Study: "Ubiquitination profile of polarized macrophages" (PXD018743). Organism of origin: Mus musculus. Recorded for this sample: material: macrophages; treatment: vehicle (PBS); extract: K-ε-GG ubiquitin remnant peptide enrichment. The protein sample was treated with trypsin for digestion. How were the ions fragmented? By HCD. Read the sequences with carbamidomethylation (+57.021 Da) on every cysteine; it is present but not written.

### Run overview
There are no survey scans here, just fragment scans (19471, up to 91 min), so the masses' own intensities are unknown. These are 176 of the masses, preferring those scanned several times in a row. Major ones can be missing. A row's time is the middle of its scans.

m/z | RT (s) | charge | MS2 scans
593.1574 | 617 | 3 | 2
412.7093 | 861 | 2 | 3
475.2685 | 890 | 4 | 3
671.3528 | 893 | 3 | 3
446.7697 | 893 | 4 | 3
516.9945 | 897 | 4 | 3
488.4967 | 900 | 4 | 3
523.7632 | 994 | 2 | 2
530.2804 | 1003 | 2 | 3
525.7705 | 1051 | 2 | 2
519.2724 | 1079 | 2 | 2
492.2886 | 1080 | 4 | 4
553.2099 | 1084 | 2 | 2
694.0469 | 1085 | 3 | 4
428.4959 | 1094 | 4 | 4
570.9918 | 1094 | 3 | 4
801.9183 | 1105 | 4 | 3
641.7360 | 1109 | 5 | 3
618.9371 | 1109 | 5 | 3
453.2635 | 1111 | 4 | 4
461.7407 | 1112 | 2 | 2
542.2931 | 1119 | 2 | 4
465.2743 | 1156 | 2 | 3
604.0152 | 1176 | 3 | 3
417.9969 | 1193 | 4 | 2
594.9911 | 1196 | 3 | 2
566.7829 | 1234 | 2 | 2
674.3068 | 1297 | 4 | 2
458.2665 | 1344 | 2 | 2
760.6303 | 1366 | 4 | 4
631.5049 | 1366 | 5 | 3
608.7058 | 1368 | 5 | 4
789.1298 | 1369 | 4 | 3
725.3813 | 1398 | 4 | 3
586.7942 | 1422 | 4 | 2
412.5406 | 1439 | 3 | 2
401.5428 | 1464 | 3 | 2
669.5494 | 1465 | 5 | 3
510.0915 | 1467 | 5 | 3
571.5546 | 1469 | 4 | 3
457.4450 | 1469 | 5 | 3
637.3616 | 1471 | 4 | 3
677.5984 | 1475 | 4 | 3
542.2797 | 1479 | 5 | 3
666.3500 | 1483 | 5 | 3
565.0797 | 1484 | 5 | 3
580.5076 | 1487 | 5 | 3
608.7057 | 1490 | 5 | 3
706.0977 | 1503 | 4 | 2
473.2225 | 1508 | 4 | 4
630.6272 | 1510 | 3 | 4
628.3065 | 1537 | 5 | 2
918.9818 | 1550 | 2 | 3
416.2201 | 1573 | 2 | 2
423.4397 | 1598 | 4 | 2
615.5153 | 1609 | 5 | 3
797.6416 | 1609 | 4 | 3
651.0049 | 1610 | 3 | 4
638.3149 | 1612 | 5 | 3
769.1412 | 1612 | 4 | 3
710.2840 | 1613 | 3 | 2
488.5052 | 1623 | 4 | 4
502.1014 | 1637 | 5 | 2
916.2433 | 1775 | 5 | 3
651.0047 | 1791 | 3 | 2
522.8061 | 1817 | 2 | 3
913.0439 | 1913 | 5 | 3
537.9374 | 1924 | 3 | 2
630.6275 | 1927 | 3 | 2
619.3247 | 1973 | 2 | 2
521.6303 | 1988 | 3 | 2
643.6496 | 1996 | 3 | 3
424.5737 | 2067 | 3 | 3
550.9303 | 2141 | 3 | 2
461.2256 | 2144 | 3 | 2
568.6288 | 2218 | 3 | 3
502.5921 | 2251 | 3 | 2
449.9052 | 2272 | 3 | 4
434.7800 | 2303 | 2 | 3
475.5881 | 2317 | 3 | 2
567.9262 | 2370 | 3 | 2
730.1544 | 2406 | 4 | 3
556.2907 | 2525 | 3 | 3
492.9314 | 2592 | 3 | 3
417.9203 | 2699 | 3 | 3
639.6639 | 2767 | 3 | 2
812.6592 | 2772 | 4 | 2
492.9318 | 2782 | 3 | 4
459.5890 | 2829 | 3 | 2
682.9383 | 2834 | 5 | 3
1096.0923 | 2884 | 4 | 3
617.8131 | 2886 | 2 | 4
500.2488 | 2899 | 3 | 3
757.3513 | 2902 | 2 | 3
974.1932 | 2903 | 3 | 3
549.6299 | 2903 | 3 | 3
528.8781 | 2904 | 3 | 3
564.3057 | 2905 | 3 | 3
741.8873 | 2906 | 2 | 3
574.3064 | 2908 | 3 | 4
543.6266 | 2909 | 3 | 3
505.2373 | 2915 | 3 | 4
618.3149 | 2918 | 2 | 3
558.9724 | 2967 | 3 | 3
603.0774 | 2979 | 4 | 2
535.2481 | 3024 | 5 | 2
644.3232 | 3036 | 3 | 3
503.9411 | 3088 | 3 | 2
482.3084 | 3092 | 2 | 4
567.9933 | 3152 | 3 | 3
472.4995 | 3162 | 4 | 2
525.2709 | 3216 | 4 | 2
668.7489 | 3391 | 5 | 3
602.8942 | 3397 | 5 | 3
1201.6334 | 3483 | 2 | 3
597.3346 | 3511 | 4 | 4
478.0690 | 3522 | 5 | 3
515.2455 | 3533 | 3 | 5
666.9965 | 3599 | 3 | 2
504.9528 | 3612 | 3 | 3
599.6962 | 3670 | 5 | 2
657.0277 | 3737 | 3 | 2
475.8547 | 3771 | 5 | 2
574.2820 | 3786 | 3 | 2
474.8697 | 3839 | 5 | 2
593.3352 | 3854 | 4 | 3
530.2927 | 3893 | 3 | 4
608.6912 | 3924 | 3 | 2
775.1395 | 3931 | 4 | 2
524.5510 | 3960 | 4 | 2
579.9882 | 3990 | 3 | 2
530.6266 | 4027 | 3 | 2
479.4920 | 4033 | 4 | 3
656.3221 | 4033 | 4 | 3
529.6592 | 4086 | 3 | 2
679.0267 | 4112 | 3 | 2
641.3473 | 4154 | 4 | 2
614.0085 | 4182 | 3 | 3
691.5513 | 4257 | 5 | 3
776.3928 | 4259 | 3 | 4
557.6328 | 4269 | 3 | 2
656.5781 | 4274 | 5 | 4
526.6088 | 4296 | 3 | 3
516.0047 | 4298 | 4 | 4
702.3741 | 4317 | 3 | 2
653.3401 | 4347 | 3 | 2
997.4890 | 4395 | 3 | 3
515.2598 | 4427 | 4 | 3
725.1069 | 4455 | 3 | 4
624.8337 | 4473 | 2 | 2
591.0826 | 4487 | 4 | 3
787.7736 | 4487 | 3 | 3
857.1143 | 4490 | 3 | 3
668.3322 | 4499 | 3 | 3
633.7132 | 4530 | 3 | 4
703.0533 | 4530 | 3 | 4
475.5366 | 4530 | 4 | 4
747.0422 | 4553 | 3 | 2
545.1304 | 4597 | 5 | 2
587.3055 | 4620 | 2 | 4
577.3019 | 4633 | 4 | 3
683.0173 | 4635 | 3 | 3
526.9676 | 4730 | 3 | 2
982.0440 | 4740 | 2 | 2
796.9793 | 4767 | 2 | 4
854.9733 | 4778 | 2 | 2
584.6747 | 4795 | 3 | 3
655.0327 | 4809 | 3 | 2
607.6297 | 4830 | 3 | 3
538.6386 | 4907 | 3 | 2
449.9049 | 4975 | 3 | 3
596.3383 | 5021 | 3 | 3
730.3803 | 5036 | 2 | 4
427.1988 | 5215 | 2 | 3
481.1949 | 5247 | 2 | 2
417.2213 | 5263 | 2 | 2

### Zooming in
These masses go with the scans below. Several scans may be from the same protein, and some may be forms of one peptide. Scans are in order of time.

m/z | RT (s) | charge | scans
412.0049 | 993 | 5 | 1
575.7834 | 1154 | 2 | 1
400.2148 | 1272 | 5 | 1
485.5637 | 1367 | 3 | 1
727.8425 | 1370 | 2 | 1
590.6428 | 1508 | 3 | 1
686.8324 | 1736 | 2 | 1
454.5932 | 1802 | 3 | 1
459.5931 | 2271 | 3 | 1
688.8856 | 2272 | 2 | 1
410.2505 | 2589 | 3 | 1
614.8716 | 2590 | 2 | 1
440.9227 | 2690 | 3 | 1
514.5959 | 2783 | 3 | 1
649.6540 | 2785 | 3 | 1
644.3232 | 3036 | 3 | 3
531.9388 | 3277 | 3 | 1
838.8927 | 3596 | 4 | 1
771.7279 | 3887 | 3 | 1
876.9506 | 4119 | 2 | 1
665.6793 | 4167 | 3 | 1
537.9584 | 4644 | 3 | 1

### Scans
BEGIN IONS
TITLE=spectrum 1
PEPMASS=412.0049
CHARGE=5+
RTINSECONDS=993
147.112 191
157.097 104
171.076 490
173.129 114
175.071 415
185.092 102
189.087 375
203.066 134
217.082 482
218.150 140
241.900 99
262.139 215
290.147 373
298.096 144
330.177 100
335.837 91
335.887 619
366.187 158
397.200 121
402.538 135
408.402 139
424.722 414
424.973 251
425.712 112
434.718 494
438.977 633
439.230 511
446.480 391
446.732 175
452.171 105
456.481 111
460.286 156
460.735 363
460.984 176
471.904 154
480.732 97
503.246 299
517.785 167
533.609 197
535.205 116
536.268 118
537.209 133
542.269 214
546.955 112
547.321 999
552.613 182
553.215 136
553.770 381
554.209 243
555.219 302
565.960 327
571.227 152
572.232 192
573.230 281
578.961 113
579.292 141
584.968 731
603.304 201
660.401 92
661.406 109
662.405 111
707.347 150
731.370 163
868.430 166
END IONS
Assignments: [(147.11, "y1"), (189.09, "a2"), (217.08, "b2"), (262.14, "y2"), (290.15, "y7 3+"), (335.84, "y8 3+"), (366.19, "y6 2+"), (402.54, "y10 3+"), (408.40, "p-H2O 5+"), (425.71, "y7-H2O 2+"), (434.72, "y7 2+"), (471.90, "y12 3+"), (503.25, "y8 2+"), (552.61, "y13 3+"), (553.77, "y9 2+"), (584.97, "y14 3+"), (603.30, "y10 2+"), (707.35, "y12 2+"), (731.37, "y6"), (868.43, "y7")]
Proposed sequence: TDSPK(gg)AHVTHHSRPEDK
P(correct): 0.99
Alternative assignments: nothing close
Protein: H-2 class I histocompatibility antigen, K-B alpha chain (H2-K1, P01901)

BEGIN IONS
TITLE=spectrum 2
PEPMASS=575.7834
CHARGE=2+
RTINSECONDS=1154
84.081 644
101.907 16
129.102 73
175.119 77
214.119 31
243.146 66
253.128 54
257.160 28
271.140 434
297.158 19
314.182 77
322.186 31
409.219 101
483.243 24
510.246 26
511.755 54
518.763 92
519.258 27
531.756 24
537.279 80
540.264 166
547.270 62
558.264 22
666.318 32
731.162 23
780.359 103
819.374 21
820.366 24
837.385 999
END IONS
Assignments: [(175.12, "y1"), (297.16, "b2-NH3"), (314.18, "b2"), (322.19, "y2"), (409.22, "y3"), (519.26, "y4-H2O"), (531.76, "y8-NH3 2+"), (537.28, "y4"), (540.26, "y8 2+"), (666.32, "y5"), (780.36, "y6"), (819.37, "y7-H2O"), (820.37, "y7-NH3"), (837.39, "y7")]
Proposed sequence: AK(gg)GNEQSFR
P(correct): 0.99
Alternative assignments: nothing close
Protein: H-2 class I histocompatibility antigen, K-B alpha chain (H2-K1, P01901) (or a close relative)

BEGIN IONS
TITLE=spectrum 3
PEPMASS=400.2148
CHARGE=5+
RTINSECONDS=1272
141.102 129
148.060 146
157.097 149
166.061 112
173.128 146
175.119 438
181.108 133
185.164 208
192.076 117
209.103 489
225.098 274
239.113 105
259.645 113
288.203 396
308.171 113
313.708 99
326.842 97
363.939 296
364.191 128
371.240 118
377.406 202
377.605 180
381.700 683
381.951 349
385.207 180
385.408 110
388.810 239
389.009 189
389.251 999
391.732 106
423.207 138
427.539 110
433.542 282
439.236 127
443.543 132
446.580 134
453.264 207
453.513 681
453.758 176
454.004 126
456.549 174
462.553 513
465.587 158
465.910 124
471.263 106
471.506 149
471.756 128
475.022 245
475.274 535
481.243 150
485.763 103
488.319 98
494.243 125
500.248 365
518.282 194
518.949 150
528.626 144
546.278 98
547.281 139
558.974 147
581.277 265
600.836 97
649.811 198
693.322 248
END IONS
Assignments: [(175.12, "y1"), (181.11, "a2"), (209.10, "b2"), (288.20, "y2"), (308.17, "b3"), (371.24, "y3-H2O"), (389.25, "y3"), (488.32, "y4"), (518.28, "a5"), (546.28, "b5")]
Proposed sequence: AHVTHHSRPEDK(gg)VTLR
P(correct): 0.99
Alternative assignments: nothing close
Protein: H-2 class I histocompatibility antigen, K-B alpha chain (H2-K1, P01901)

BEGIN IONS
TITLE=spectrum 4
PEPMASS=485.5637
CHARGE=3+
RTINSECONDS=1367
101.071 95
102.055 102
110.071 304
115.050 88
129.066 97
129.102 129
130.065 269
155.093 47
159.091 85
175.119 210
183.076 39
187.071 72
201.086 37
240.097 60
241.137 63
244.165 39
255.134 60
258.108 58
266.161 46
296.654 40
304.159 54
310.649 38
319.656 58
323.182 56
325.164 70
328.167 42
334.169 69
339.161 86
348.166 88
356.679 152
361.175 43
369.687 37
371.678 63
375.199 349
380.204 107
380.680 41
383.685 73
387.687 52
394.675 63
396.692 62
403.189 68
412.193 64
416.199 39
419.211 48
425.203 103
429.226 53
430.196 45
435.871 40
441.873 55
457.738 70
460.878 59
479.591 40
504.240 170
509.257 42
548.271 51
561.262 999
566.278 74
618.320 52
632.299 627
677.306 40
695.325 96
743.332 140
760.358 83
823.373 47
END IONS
Assignments: [(101.07, "immonium Q"), (102.06, "immonium E"), (110.07, "immonium H"), (129.07, "internal AG"), (159.09, "immonium W"), (175.12, "y1"), (183.08, "internal EA-H2O"), (187.07, "internal GE"), (201.09, "internal EA"), (240.10, "internal EQ-H2O"), (258.11, "internal EQ"), (304.16, "y2"), (339.16, "b4-H2O 2+"), (348.17, "b4 2+"), (371.68, "y7-H2O 2+"), (375.20, "y3"), (380.20, "b2"), (380.68, "y7 2+"), (403.19, "b5-H2O 2+"), (412.19, "b5 2+"), (429.23, "internal K(gg)W"), (504.24, "y4"), (548.27, "b3-H2O"), (561.26, "y5"), (566.28, "b3"), (632.30, "y6"), (677.31, "b4-H2O"), (695.33, "b4"), (743.33, "y7-NH3"), (760.36, "y7"), (823.37, "b5")]
Proposed sequence: HK(gg)WEQAGEAER
P(correct): 0.99
Alternative assignments: nothing close
Protein: H-2 class I histocompatibility antigen, K-B alpha chain (H2-K1, P01901)

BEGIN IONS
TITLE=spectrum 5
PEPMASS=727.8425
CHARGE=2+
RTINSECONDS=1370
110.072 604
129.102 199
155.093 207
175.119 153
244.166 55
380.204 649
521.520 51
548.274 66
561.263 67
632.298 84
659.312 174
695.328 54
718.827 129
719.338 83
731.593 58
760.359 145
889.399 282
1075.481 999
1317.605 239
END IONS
The same neutral mass as scan 4, in a different charge state and at about the same time. The peaks in common include scan 4's b2, b4, y1, y5, y6 and y7.
Assignments: [(110.07, "immonium H"), (175.12, "y1"), (380.20, "b2"), (548.27, "b3-H2O"), (561.26, "y5"), (632.30, "y6"), (659.31, "y10 2+"), (695.33, "b4"), (760.36, "y7"), (889.40, "y8"), (1075.48, "y9")]
Proposed sequence: HK(gg)WEQAGEAER
P(correct): 0.99
Alternative assignments: nothing close
Protein: H-2 class I histocompatibility antigen, K-B alpha chain (H2-K1, P01901)

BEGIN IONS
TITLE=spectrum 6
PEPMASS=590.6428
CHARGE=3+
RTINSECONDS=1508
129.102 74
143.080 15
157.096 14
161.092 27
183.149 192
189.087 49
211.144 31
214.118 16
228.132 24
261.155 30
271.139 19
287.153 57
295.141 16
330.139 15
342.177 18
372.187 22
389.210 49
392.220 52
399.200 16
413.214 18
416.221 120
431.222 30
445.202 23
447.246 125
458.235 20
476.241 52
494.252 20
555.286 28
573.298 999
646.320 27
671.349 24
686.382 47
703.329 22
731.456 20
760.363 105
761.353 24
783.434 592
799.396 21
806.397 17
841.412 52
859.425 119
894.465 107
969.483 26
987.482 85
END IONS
Assignments: [(129.10, "y1-H2O"), (157.10, "internal GV"), (161.09, "a2"), (183.15, "internal PI-CO"), (189.09, "b2"), (211.14, "internal PI"), (214.12, "internal GGV"), (228.13, "internal VQ"), (261.16, "y3"), (287.15, "y6 2+"), (330.14, "internal SQGG"), (342.18, "internal QGGV"), (372.19, "y4-NH3"), (389.21, "y4"), (392.22, "y8 2+"), (413.21, "b3-H2O"), (431.22, "b3"), (447.25, "y9-H2O 2+"), (458.24, "y5-H2O"), (476.24, "y5"), (494.25, "b9 2+"), (555.29, "y6-H2O"), (573.30, "y6"), (646.32, "b5"), (686.38, "y7"), (703.33, "b6"), (760.36, "b7"), (783.43, "y8"), (841.41, "b8-H2O"), (859.43, "b8"), (894.47, "y9-NH3"), (969.48, "b9-H2O"), (987.48, "b9")]
Proposed sequence: TSK(gg)SQGGVQPIPSQGGK
P(correct): 0.99
Alternative assignments: nothing close
Protein: Constitutive coactivator of PPAR-gamma-like protein 1 (FAM120A, Q6A0A9)

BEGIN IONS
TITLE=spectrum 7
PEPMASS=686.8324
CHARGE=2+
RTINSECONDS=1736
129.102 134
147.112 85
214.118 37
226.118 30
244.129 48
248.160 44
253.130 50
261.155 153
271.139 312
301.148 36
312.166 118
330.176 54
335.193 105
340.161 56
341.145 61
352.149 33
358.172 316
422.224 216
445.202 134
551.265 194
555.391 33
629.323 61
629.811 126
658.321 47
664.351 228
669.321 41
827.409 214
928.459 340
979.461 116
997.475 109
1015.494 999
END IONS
Assignments: [(129.10, "y1-H2O"), (147.11, "y1"), (248.16, "y2"), (330.18, "a2"), (335.19, "y3"), (340.16, "b2-H2O"), (341.15, "b2-NH3"), (352.15, "internal STY"), (358.17, "b2"), (422.22, "y4"), (445.20, "b3"), (551.27, "y5"), (629.32, "y10 2+"), (664.35, "y6"), (827.41, "y7"), (928.46, "y8"), (997.48, "y9-H2O"), (1015.49, "y9")]
Proposed sequence: DK(gg)STYIESSTK
P(correct): 0.99
Alternative assignments: nothing close
Protein: Putative lipid scramblase CLPTM1 (Clptm1, Q8VBZ3)

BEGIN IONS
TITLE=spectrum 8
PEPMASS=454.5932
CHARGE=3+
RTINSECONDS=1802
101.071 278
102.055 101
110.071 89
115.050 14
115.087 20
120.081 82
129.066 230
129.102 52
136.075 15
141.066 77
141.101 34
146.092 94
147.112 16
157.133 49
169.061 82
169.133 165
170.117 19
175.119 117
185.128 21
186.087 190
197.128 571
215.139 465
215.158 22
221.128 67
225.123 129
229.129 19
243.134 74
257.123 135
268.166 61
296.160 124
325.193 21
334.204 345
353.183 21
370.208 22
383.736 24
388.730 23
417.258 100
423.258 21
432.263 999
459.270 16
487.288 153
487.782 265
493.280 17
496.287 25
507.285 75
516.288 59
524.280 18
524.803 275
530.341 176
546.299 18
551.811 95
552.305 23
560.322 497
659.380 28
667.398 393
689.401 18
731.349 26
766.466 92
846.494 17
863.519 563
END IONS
Assignments: [(101.07, "immonium Q"), (102.06, "a1"), (110.07, "immonium H"), (129.07, "internal AG"), (157.13, "internal LA-CO"), (169.13, "internal PV-CO"), (175.12, "y1"), (185.13, "internal LA"), (186.09, "internal GQ"), (197.13, "internal PV"), (215.14, "a2"), (225.12, "b2-H2O"), (243.13, "b2"), (257.12, "internal AGQ"), (296.16, "b3-H2O"), (334.20, "y4 2+"), (353.18, "b4-H2O"), (370.21, "internal LAGQ"), (383.74, "y5 2+"), (417.26, "y2"), (432.26, "y6 2+"), (487.78, "y7-NH3 2+"), (496.29, "y7 2+"), (516.29, "y8-NH3 2+"), (524.80, "y8 2+"), (530.34, "y3"), (551.81, "y9-NH3 2+"), (560.32, "y9 2+"), (667.40, "y4"), (766.47, "y5"), (846.49, "y6-NH3"), (863.52, "y6")]
Proposed sequence: ELAGQPVHLK(gg)R
P(correct): 0.99
Alternative assignments: nothing close
Protein: Calpain-1 catalytic subunit (Capn1, O35350)

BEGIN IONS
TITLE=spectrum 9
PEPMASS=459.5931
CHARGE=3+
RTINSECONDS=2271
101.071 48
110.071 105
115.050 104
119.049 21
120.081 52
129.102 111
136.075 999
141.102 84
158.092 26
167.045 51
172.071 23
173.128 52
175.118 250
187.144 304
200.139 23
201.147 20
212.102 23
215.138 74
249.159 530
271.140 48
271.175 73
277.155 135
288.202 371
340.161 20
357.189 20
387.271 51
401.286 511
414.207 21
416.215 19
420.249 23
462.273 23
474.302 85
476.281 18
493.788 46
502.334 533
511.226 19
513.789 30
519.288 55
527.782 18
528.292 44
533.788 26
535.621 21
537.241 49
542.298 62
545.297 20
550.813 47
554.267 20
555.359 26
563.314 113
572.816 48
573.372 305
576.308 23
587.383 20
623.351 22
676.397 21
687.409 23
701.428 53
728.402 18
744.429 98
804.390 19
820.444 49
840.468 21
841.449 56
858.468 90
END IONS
Assignments: [(136.08, "immonium Y"), (158.09, "y1-NH3"), (172.07, "internal NG"), (175.12, "y1"), (187.14, "internal TL-CO"), (201.15, "y3 2+"), (215.14, "internal TL"), (249.16, "a2"), (271.18, "y2-NH3"), (277.16, "b2"), (288.20, "y2"), (357.19, "internal K(gg)N"), (401.29, "y3"), (414.21, "internal K(gg)NG"), (502.33, "y4"), (519.29, "b3"), (542.30, "y9-NH3 2+"), (545.30, "b9 2+"), (550.81, "y9 2+"), (555.36, "y5-H2O"), (573.37, "y5"), (687.41, "y6"), (744.43, "y7"), (804.39, "b6"), (840.47, "y8-H2O"), (841.45, "y8-NH3"), (858.47, "y8")]
Proposed sequence: YLK(gg)NGNATLLR
P(correct): 0.99
Alternative assignments: nothing close
Protein: H-2 class I histocompatibility antigen, K-B alpha chain (H2-K1, P01901) (or a close relative)

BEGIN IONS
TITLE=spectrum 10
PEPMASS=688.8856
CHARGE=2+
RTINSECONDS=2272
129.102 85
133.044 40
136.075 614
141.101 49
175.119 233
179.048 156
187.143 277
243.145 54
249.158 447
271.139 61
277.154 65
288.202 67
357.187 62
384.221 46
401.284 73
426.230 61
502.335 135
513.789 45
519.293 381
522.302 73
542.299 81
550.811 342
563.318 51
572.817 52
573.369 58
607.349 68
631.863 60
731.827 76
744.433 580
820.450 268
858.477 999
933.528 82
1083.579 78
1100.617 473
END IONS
The same neutral mass as scan 9, in a different charge state and at about the same time. Recurring here: that scan's y1, y2, y3, y4, y5, y7, y8 and y9 2+.
Assignments: [(136.08, "immonium Y"), (175.12, "y1"), (249.16, "a2"), (277.15, "b2"), (288.20, "y2"), (357.19, "internal K(gg)N"), (401.28, "y3"), (502.34, "y4"), (519.29, "b3"), (542.30, "y9-NH3 2+"), (550.81, "y9 2+"), (573.37, "y5"), (607.35, "y10 2+"), (744.43, "y7"), (858.48, "y8"), (1083.58, "y9-NH3"), (1100.62, "y9")]
Proposed sequence: YLK(gg)NGNATLLR
P(correct): 0.99
Alternative assignments: nothing close
Protein: H-2 class I histocompatibility antigen, K-B alpha chain (H2-K1, P01901) (or a close relative)

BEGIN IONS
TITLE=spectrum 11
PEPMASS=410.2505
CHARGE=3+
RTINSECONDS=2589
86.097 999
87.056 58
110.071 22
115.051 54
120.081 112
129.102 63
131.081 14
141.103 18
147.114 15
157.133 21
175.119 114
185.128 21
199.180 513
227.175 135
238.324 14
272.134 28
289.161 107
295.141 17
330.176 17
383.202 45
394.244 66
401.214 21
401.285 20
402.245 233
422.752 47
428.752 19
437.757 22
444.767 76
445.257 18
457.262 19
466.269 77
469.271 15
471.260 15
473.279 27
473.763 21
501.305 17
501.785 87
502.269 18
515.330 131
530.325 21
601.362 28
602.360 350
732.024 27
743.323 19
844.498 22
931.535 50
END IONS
Assignments: [(86.10, "immonium L/I"), (87.06, "immonium N"), (157.13, "internal LA-CO"), (175.12, "y1"), (185.13, "internal LA"), (199.18, "a2"), (227.18, "b2"), (272.13, "y2-NH3"), (289.16, "y2"), (330.18, "internal SK(gg)"), (383.20, "internal ASK(gg)-H2O"), (401.21, "internal ASK(gg)"), (402.25, "y3"), (422.75, "y6 2+"), (457.26, "y7-H2O 2+"), (466.27, "y7 2+"), (501.79, "y8 2+"), (515.33, "y4"), (602.36, "y5"), (844.50, "y6"), (931.54, "y7")]
Proposed sequence: LLASK(gg)SLLNR
P(correct): 0.99
Alternative assignments: nothing close
Protein: Translocon-associated protein subunit beta (Ssr2, Q9CPW5)

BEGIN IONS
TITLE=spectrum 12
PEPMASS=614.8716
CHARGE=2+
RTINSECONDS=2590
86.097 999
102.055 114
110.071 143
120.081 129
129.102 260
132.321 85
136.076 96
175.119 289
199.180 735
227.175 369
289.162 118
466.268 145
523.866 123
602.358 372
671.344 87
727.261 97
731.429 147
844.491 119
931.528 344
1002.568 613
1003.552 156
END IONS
Same neutral mass as scan 11, in a different charge state and at about the same time. Shared peaks include that scan's b2, y1, y2, y5, y6, y7 and y7 2+.
Assignments: [(86.10, "immonium L/I"), (175.12, "y1"), (199.18, "a2"), (227.18, "b2"), (289.16, "y2"), (466.27, "y7 2+"), (602.36, "y5"), (844.49, "y6"), (931.53, "y7"), (1002.57, "y8")]
Proposed sequence: LLASK(gg)SLLNR
P(correct): 0.99
Alternative assignments: nothing close
Protein: Translocon-associated protein subunit beta (Ssr2, Q9CPW5)

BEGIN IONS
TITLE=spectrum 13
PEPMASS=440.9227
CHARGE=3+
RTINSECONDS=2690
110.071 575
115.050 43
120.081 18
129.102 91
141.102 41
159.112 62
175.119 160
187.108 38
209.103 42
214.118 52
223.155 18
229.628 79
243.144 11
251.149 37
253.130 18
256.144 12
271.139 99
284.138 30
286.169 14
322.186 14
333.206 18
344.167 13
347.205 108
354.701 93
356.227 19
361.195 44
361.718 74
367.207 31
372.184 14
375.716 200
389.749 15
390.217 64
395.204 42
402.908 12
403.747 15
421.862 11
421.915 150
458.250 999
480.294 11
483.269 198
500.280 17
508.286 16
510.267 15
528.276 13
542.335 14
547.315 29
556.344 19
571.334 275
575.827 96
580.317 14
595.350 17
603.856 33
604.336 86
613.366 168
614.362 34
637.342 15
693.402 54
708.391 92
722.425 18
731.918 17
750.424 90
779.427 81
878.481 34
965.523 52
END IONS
Assignments: [(110.07, "immonium H"), (159.11, "internal SV-CO"), (175.12, "y1"), (187.11, "internal SV"), (209.10, "internal AH"), (223.16, "internal HL-CO"), (229.63, "y3 2+"), (251.15, "internal HL"), (256.14, "internal PW-CO"), (284.14, "internal PW"), (286.17, "y4 2+"), (322.19, "internal AHL"), (344.17, "y2-NH3"), (354.70, "y5 2+"), (356.23, "b2"), (361.20, "y2"), (367.21, "b6-NH3 2+"), (375.72, "b6 2+"), (390.22, "y6 2+"), (395.20, "internal SVAH"), (458.25, "y3"), (483.27, "y8 2+"), (500.28, "internal K(gg)SVA"), (542.34, "b4"), (571.33, "y4"), (595.35, "b5-H2O"), (604.34, "y9 2+"), (613.37, "b5"), (708.39, "y5"), (722.43, "a6"), (750.42, "b6"), (779.43, "y6"), (965.52, "y8")]
Proposed sequence: LK(gg)SVAHLPWR
P(correct): 0.99
Alternative assignments: nothing close
Protein: Putative lipid scramblase CLPTM1 (Clptm1, Q8VBZ3)

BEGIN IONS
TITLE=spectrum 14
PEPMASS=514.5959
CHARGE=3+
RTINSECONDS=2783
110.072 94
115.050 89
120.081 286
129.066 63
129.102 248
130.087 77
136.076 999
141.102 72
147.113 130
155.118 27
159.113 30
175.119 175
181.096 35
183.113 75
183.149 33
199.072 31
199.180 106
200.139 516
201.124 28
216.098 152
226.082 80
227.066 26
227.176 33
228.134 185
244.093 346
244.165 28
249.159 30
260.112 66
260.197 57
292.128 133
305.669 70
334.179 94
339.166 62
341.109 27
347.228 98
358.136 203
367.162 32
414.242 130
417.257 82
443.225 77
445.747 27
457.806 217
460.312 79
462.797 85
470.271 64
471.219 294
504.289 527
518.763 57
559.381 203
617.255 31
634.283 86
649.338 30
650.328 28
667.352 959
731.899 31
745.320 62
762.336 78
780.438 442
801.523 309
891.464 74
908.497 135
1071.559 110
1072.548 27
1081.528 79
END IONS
Assignments: [(136.08, "immonium Y"), (175.12, "y1"), (200.14, "internal NI-CO"), (216.10, "a2"), (226.08, "b2-H2O"), (227.07, "b2-NH3"), (228.13, "internal NI"), (244.09, "b2"), (292.13, "internal YQ"), (334.18, "y4 2+"), (341.11, "b3-NH3"), (358.14, "b3"), (417.26, "y2"), (443.23, "a4"), (445.75, "y6-H2O 2+"), (471.22, "b4"), (504.29, "y3"), (617.26, "b5-NH3"), (634.28, "b5"), (649.34, "y4-H2O"), (650.33, "y4-NH3"), (667.35, "y4"), (745.32, "b6-NH3"), (762.34, "b6"), (780.44, "y5"), (891.46, "y6-NH3"), (908.50, "y6"), (1071.56, "y7")]
Proposed sequence: NENIYQIYSK(gg)R
P(correct): 0.99
Alternative assignments: nothing close
Protein: Probable C-mannosyltransferase DPY19L4 (Dpy19l4, A2AJQ3)

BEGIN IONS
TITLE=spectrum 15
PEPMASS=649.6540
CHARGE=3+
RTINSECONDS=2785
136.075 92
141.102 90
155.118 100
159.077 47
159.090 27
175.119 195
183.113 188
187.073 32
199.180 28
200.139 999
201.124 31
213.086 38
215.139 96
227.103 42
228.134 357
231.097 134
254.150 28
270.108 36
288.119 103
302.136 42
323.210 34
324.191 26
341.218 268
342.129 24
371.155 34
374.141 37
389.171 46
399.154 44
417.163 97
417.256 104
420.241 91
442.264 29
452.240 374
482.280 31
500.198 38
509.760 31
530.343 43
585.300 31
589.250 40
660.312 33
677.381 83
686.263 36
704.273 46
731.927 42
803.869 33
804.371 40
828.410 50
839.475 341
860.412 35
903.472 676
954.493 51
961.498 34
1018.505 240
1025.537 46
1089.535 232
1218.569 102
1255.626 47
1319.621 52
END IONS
Assignments: [(159.08, "internal TG"), (175.12, "y1"), (187.07, "internal GE"), (200.14, "a2"), (213.09, "internal DP"), (215.14, "internal LT"), (227.10, "internal PE"), (228.13, "b2"), (231.10, "internal ET"), (270.11, "internal TGE-H2O"), (288.12, "internal TGE"), (302.14, "internal TEA"), (323.21, "b3-H2O"), (324.19, "b3-NH3"), (341.22, "b3"), (342.13, "internal DPE"), (374.14, "internal PEM(ox)"), (417.16, "internal GETE"), (417.26, "y2"), (420.24, "y6-CH4SO 2+"), (442.26, "b4"), (452.24, "y6 2+"), (509.76, "y7 2+"), (530.34, "y3"), (660.31, "y10 2+"), (677.38, "y4"), (803.87, "y13 2+"), (804.37, "y13 2+ 13C"), (828.41, "y14-CH4SO 2+"), (839.48, "y6-CH4SO"), (860.41, "y14 2+"), (903.47, "y6"), (954.49, "y7-CH4SO"), (1018.51, "y7"), (1025.54, "y8-CH4SO"), (1089.54, "y8"), (1218.57, "y9"), (1255.63, "y10-CH4SO"), (1319.62, "y10")]
Proposed sequence: NLLTGETEADPEM(ox)IK(gg)R
P(correct): 0.99
Alternative assignments: nothing close
Protein: Putative lipid scramblase CLPTM1 (Clptm1, Q8VBZ3)

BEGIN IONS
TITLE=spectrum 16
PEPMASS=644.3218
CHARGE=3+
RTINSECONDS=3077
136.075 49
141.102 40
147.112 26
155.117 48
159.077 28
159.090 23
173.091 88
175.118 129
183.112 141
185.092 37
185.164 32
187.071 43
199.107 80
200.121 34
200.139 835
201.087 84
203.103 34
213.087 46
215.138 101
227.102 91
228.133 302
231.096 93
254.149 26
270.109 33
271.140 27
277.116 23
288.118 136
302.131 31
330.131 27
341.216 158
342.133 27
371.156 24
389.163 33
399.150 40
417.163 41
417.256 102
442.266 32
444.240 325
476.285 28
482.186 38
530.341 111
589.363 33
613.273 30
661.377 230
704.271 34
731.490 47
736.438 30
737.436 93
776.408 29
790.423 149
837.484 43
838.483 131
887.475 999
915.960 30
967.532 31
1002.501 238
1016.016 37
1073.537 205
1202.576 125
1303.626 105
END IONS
Compared with scan 15, the neutral mass is about 16.00 Da lighter. Recurring here: that scan's b2, b3, b4, y1, y2 and y3. Shifted by that mass, divided by the ion's charge: scan 15's y4 to 661.38, y6 to 887.48, y6 2+ to 444.24, y7 to 1002.50, y8 to 1073.54.
Assignments: [(159.08, "internal TG"), (173.09, "internal EA-CO"), (175.12, "y1"), (185.09, "internal DP-CO"), (187.07, "internal GE"), (199.11, "internal PE-CO"), (200.14, "a2"), (201.09, "internal EA"), (203.10, "internal ET-CO"), (213.09, "internal DP"), (215.14, "internal LT"), (227.10, "internal PE"), (228.13, "b2"), (231.10, "internal ET"), (270.11, "internal TGE-H2O"), (288.12, "internal TGE"), (341.22, "b3"), (389.16, "internal TGET"), (417.16, "internal GETE"), (417.26, "y2"), (442.27, "b4"), (444.24, "y6 2+"), (530.34, "y3"), (661.38, "y4"), (790.42, "y5"), (887.48, "y6"), (1002.50, "y7"), (1073.54, "y8"), (1202.58, "y9"), (1303.63, "y10")]
Proposed sequence: NLLTGETEADPEMIK(gg)R
P(correct): 0.99
Alternative assignments: nothing close
Protein: Putative lipid scramblase CLPTM1 (Clptm1, Q8VBZ3)

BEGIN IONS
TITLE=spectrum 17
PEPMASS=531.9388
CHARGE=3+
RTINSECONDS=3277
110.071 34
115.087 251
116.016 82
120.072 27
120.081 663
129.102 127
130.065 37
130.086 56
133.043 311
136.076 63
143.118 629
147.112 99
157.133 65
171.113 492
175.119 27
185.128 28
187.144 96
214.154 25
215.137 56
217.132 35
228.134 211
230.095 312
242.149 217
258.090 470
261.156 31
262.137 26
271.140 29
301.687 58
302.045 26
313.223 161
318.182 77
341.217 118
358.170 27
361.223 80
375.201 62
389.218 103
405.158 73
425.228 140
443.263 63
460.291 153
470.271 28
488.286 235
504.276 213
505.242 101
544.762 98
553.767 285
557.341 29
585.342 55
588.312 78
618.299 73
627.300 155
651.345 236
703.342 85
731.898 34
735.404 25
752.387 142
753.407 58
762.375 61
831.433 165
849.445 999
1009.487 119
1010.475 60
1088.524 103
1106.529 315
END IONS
Assignments: [(120.08, "immonium F"), (129.10, "y1-H2O"), (130.09, "y1-NH3"), (133.04, "immonium C(cam)"), (143.12, "a2"), (147.11, "y1"), (171.11, "b2"), (228.13, "b3"), (230.10, "internal PC-CO"), (242.15, "internal AGI"), (258.09, "internal PC"), (262.14, "y2"), (313.22, "a4"), (318.18, "internal GIF"), (341.22, "b4"), (358.17, "internal K(gg)D"), (389.22, "internal AGIF"), (405.16, "internal FPC"), (425.23, "y6 2+"), (460.29, "a5"), (470.27, "b5-H2O"), (488.29, "b5"), (504.28, "y3"), (505.24, "y7 2+"), (544.76, "y8-H2O 2+"), (553.77, "y8 2+"), (557.34, "a6"), (585.34, "b6"), (588.31, "internal PTFK(gg)"), (618.30, "y9-H2O 2+"), (627.30, "y9 2+"), (651.35, "y4"), (703.34, "y11-H2O 2+"), (752.39, "y5"), (831.43, "y6-H2O"), (849.45, "y6"), (1088.52, "y8-H2O"), (1106.53, "y8")]
Proposed sequence: VAGIFPCPTFK(gg)DK
P(correct): 0.99
Alternative assignments: nothing close
Protein: Putative lipid scramblase CLPTM1 (Clptm1, Q8VBZ3)

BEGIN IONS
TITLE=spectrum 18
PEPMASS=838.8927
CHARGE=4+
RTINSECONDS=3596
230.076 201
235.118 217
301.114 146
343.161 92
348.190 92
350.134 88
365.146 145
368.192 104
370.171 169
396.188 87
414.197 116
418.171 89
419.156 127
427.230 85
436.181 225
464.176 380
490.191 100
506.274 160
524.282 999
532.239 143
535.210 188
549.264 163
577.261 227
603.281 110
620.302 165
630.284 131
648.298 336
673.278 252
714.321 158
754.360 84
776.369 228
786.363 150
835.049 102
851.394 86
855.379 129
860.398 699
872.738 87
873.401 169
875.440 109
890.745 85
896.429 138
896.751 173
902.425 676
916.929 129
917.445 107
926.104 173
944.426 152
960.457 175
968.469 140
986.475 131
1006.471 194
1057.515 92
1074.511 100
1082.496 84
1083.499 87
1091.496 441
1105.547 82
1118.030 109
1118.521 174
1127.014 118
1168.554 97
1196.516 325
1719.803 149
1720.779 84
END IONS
Assignments: [(230.08, "b3"), (235.12, "internal PH"), (348.19, "internal YAL"), (350.13, "internal DYA"), (370.17, "internal PGSQ"), (427.23, "y4"), (436.18, "a5"), (464.18, "b5"), (506.27, "y5-H2O"), (524.28, "y5"), (549.26, "a6"), (577.26, "b6"), (620.30, "a7"), (630.28, "b7-H2O"), (648.30, "b7"), (714.32, "internal PDCK(gg)V"), (754.36, "y12 2+"), (776.37, "y7"), (851.39, "y14-H2O 2+"), (860.40, "y14 2+"), (875.44, "y8"), (902.43, "y24 3+"), (926.10, "y25 3+"), (960.46, "y16 2+"), (1006.47, "y9"), (1074.51, "y18 2+"), (1105.55, "y10"), (1118.03, "y19 2+"), (1168.55, "y20 2+"), (1719.80, "y14")]
Proposed sequence: GGDYALAPGSQTSDLSLPDCK(gg)VMVHDPHSLA
P(correct): 0.99
Alternative assignments: nothing close
Protein: H-2 class I histocompatibility antigen, K-B alpha chain (H2-K1, P01901)

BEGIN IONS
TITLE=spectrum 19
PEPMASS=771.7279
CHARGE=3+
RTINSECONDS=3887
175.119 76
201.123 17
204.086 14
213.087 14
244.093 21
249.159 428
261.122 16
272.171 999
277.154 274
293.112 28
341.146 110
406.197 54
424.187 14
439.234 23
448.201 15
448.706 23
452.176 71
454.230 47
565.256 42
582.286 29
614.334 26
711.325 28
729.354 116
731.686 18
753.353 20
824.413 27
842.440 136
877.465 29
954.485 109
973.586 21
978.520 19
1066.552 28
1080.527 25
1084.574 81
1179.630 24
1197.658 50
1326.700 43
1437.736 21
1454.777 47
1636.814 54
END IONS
Assignments: [(175.12, "y1"), (213.09, "internal PD"), (244.09, "internal DQ"), (249.16, "a2"), (272.17, "y2"), (277.15, "b2"), (293.11, "internal YE"), (341.15, "internal PDQ"), (406.20, "b3"), (454.23, "internal PDQL"), (582.29, "internal PDQLQ"), (729.35, "y6"), (842.44, "y7"), (954.49, "y15 2+"), (1084.57, "y8"), (1197.66, "y9"), (1326.70, "y10"), (1437.74, "y11-NH3")]
Proposed sequence: LYEPDQLQELK(gg)IDNLDPR
P(correct): 0.99
Alternative assignments: nothing close
Protein: Constitutive coactivator of PPAR-gamma-like protein 1 (FAM120A, Q6A0A9)

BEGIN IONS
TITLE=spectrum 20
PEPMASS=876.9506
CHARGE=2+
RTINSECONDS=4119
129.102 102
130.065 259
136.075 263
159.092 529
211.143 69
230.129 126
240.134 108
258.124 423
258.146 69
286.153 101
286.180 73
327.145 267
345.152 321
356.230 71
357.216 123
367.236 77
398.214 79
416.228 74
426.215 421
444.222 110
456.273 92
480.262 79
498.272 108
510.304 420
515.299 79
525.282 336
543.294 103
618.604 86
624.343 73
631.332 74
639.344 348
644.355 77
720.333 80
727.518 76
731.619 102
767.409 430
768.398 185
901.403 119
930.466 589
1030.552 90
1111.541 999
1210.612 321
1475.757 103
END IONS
Assignments: [(136.08, "immonium Y"), (159.09, "immonium W"), (211.14, "internal PL"), (230.13, "a2"), (240.13, "internal ASV-H2O"), (258.12, "b2"), (258.15, "internal ASV"), (327.15, "b3-H2O"), (345.15, "b3"), (357.22, "internal ASVV"), (367.24, "internal VPLG"), (416.23, "a4"), (426.22, "b4-H2O"), (444.22, "b4"), (510.30, "internal PLGK(gg)"), (515.30, "a5"), (525.28, "b5-H2O"), (543.29, "b5"), (624.34, "b6-H2O"), (639.34, "internal PLGK(gg)E"), (767.41, "internal PLGK(gg)EQ"), (901.40, "y6"), (1111.54, "y8"), (1210.61, "y9")]
Proposed sequence: WASVVVPLGK(gg)EQYY
P(correct): 0.90
Alternative assignments: nothing close
Protein: H-2 class I histocompatibility antigen, K-B alpha chain (H2-K1, P01901)

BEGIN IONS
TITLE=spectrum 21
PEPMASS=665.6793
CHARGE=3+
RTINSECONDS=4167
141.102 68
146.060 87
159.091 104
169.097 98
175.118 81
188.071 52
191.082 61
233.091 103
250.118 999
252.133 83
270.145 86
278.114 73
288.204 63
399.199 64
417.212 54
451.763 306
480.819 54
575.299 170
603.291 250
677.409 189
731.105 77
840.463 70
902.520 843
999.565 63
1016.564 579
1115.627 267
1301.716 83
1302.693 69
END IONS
Assignments: [(141.10, "internal PA-CO"), (159.09, "immonium W"), (169.10, "internal PA"), (175.12, "y1"), (250.12, "a2"), (252.13, "internal PAT-H2O"), (270.15, "internal PAT"), (278.11, "b2"), (288.20, "y2"), (417.21, "internal PATF"), (451.76, "y6 2+"), (603.29, "internal PATFW"), (677.41, "y4"), (902.52, "y6"), (1016.56, "y7"), (1115.63, "y8"), (1301.72, "y9")]
Proposed sequence: NYPATFWVNPQFK(gg)IR
P(correct): 0.99
Alternative assignments: nothing close
Protein: Calpain-1 catalytic subunit (Capn1, O35350)

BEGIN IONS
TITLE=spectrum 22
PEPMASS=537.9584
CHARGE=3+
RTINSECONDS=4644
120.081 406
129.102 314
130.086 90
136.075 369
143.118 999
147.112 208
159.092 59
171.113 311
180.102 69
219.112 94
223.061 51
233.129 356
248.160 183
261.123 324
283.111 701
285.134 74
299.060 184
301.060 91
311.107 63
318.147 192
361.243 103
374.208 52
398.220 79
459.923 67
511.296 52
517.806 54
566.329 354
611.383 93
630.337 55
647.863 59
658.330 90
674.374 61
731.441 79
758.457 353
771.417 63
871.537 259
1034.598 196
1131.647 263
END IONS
Assignments: [(120.08, "immonium F"), (129.10, "y1-H2O"), (130.09, "y1-NH3"), (136.08, "immonium Y"), (143.12, "a2"), (147.11, "y1"), (171.11, "b2"), (233.13, "internal LM(ox)-CO"), (248.16, "y2"), (261.12, "internal LM(ox)"), (283.11, "internal M(ox)Y-CO"), (285.13, "internal FH"), (311.11, "internal M(ox)Y"), (318.15, "b3"), (361.24, "y3"), (374.21, "internal PYI"), (398.22, "internal IFH"), (517.81, "y8 2+"), (566.33, "y9 2+"), (611.38, "y5"), (647.86, "y10 2+"), (658.33, "internal PYIFH"), (758.46, "y6"), (771.42, "internal PYIFHI"), (871.54, "y7"), (1034.60, "y8"), (1131.65, "y9")]
Proposed sequence: GLM(ox)YPYIFHILTK
P(correct): 0.99
Alternative assignments: nothing close
Protein: Constitutive coactivator of PPAR-gamma-like protein 1 (FAM120A, Q6A0A9)

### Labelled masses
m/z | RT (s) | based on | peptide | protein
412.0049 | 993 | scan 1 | TDSPK(gg)AHVTHHSRPEDK | H2-K1
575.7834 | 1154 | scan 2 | AK(gg)GNEQSFR | H2-K1 (or a close relative)
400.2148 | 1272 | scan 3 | AHVTHHSRPEDK(gg)VTLR | H2-K1
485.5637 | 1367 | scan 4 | HK(gg)WEQAGEAER | H2-K1
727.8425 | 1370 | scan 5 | HK(gg)WEQAGEAER | H2-K1
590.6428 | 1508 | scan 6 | TSK(gg)SQGGVQPIPSQGGK | FAM120A
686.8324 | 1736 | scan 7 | DK(gg)STYIESSTK | Clptm1
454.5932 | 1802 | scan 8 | ELAGQPVHLK(gg)R | Capn1
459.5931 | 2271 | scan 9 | YLK(gg)NGNATLLR | H2-K1 (or a close relative)
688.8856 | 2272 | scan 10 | YLK(gg)NGNATLLR | H2-K1 (or a close relative)
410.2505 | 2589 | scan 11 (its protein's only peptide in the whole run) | LLASK(gg)SLLNR | Ssr2 (rests on one peptide)
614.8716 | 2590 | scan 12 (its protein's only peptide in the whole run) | LLASK(gg)SLLNR | Ssr2 (rests on one peptide)
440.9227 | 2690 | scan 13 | LK(gg)SVAHLPWR | Clptm1
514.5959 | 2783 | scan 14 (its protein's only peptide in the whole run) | NENIYQIYSK(gg)R | Dpy19l4 (rests on one peptide)
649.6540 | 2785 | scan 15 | NLLTGETEADPEM(ox)IK(gg)R | Clptm1
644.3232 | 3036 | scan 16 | NLLTGETEADPEMIK(gg)R | Clptm1
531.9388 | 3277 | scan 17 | VAGIFPCPTFK(gg)DK | Clptm1
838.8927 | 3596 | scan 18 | GGDYALAPGSQTSDLSLPDCK(gg)VMVHDPHSLA | H2-K1
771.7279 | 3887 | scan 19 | LYEPDQLQELK(gg)IDNLDPR | FAM120A
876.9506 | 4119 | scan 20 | WASVVVPLGK(gg)EQYY | H2-K1
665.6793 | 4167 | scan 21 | NYPATFWVNPQFK(gg)IR | Capn1
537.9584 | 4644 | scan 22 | GLM(ox)YPYIFHILTK | FAM120A

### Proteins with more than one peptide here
- Scans 1, 2, 3, 4, 5, 9, 10, 18 and 20: 7 peptides of H-2 class I histocompatibility antigen, K-B alpha chain (H2-K1, P01901). These scans cover residues 88-96, 166-176, 192-223, 265-278 and 339-369 of its 369 residues. 2 of the peptides could also come from a close relative.
- Scans 6, 19 and 22: 3 peptides of Constitutive coactivator of PPAR-gamma-like protein 1 (FAM120A, Q6A0A9). These scans cover residues 564-576, 746-763 and 928-944 of its 1112 residues.
- Scans 7, 13, 15, 16 and 17: 4 peptides of Putative lipid scramblase CLPTM1 (Clptm1, Q8VBZ3). These scans cover residues 210-225, 448-469 and 533-542 of its 664 residues.
- Scans 8 and 21: 2 peptides of Calpain-1 catalytic subunit (Capn1, O35350). These scans cover residues 386-400 and 451-461 of its 713 residues.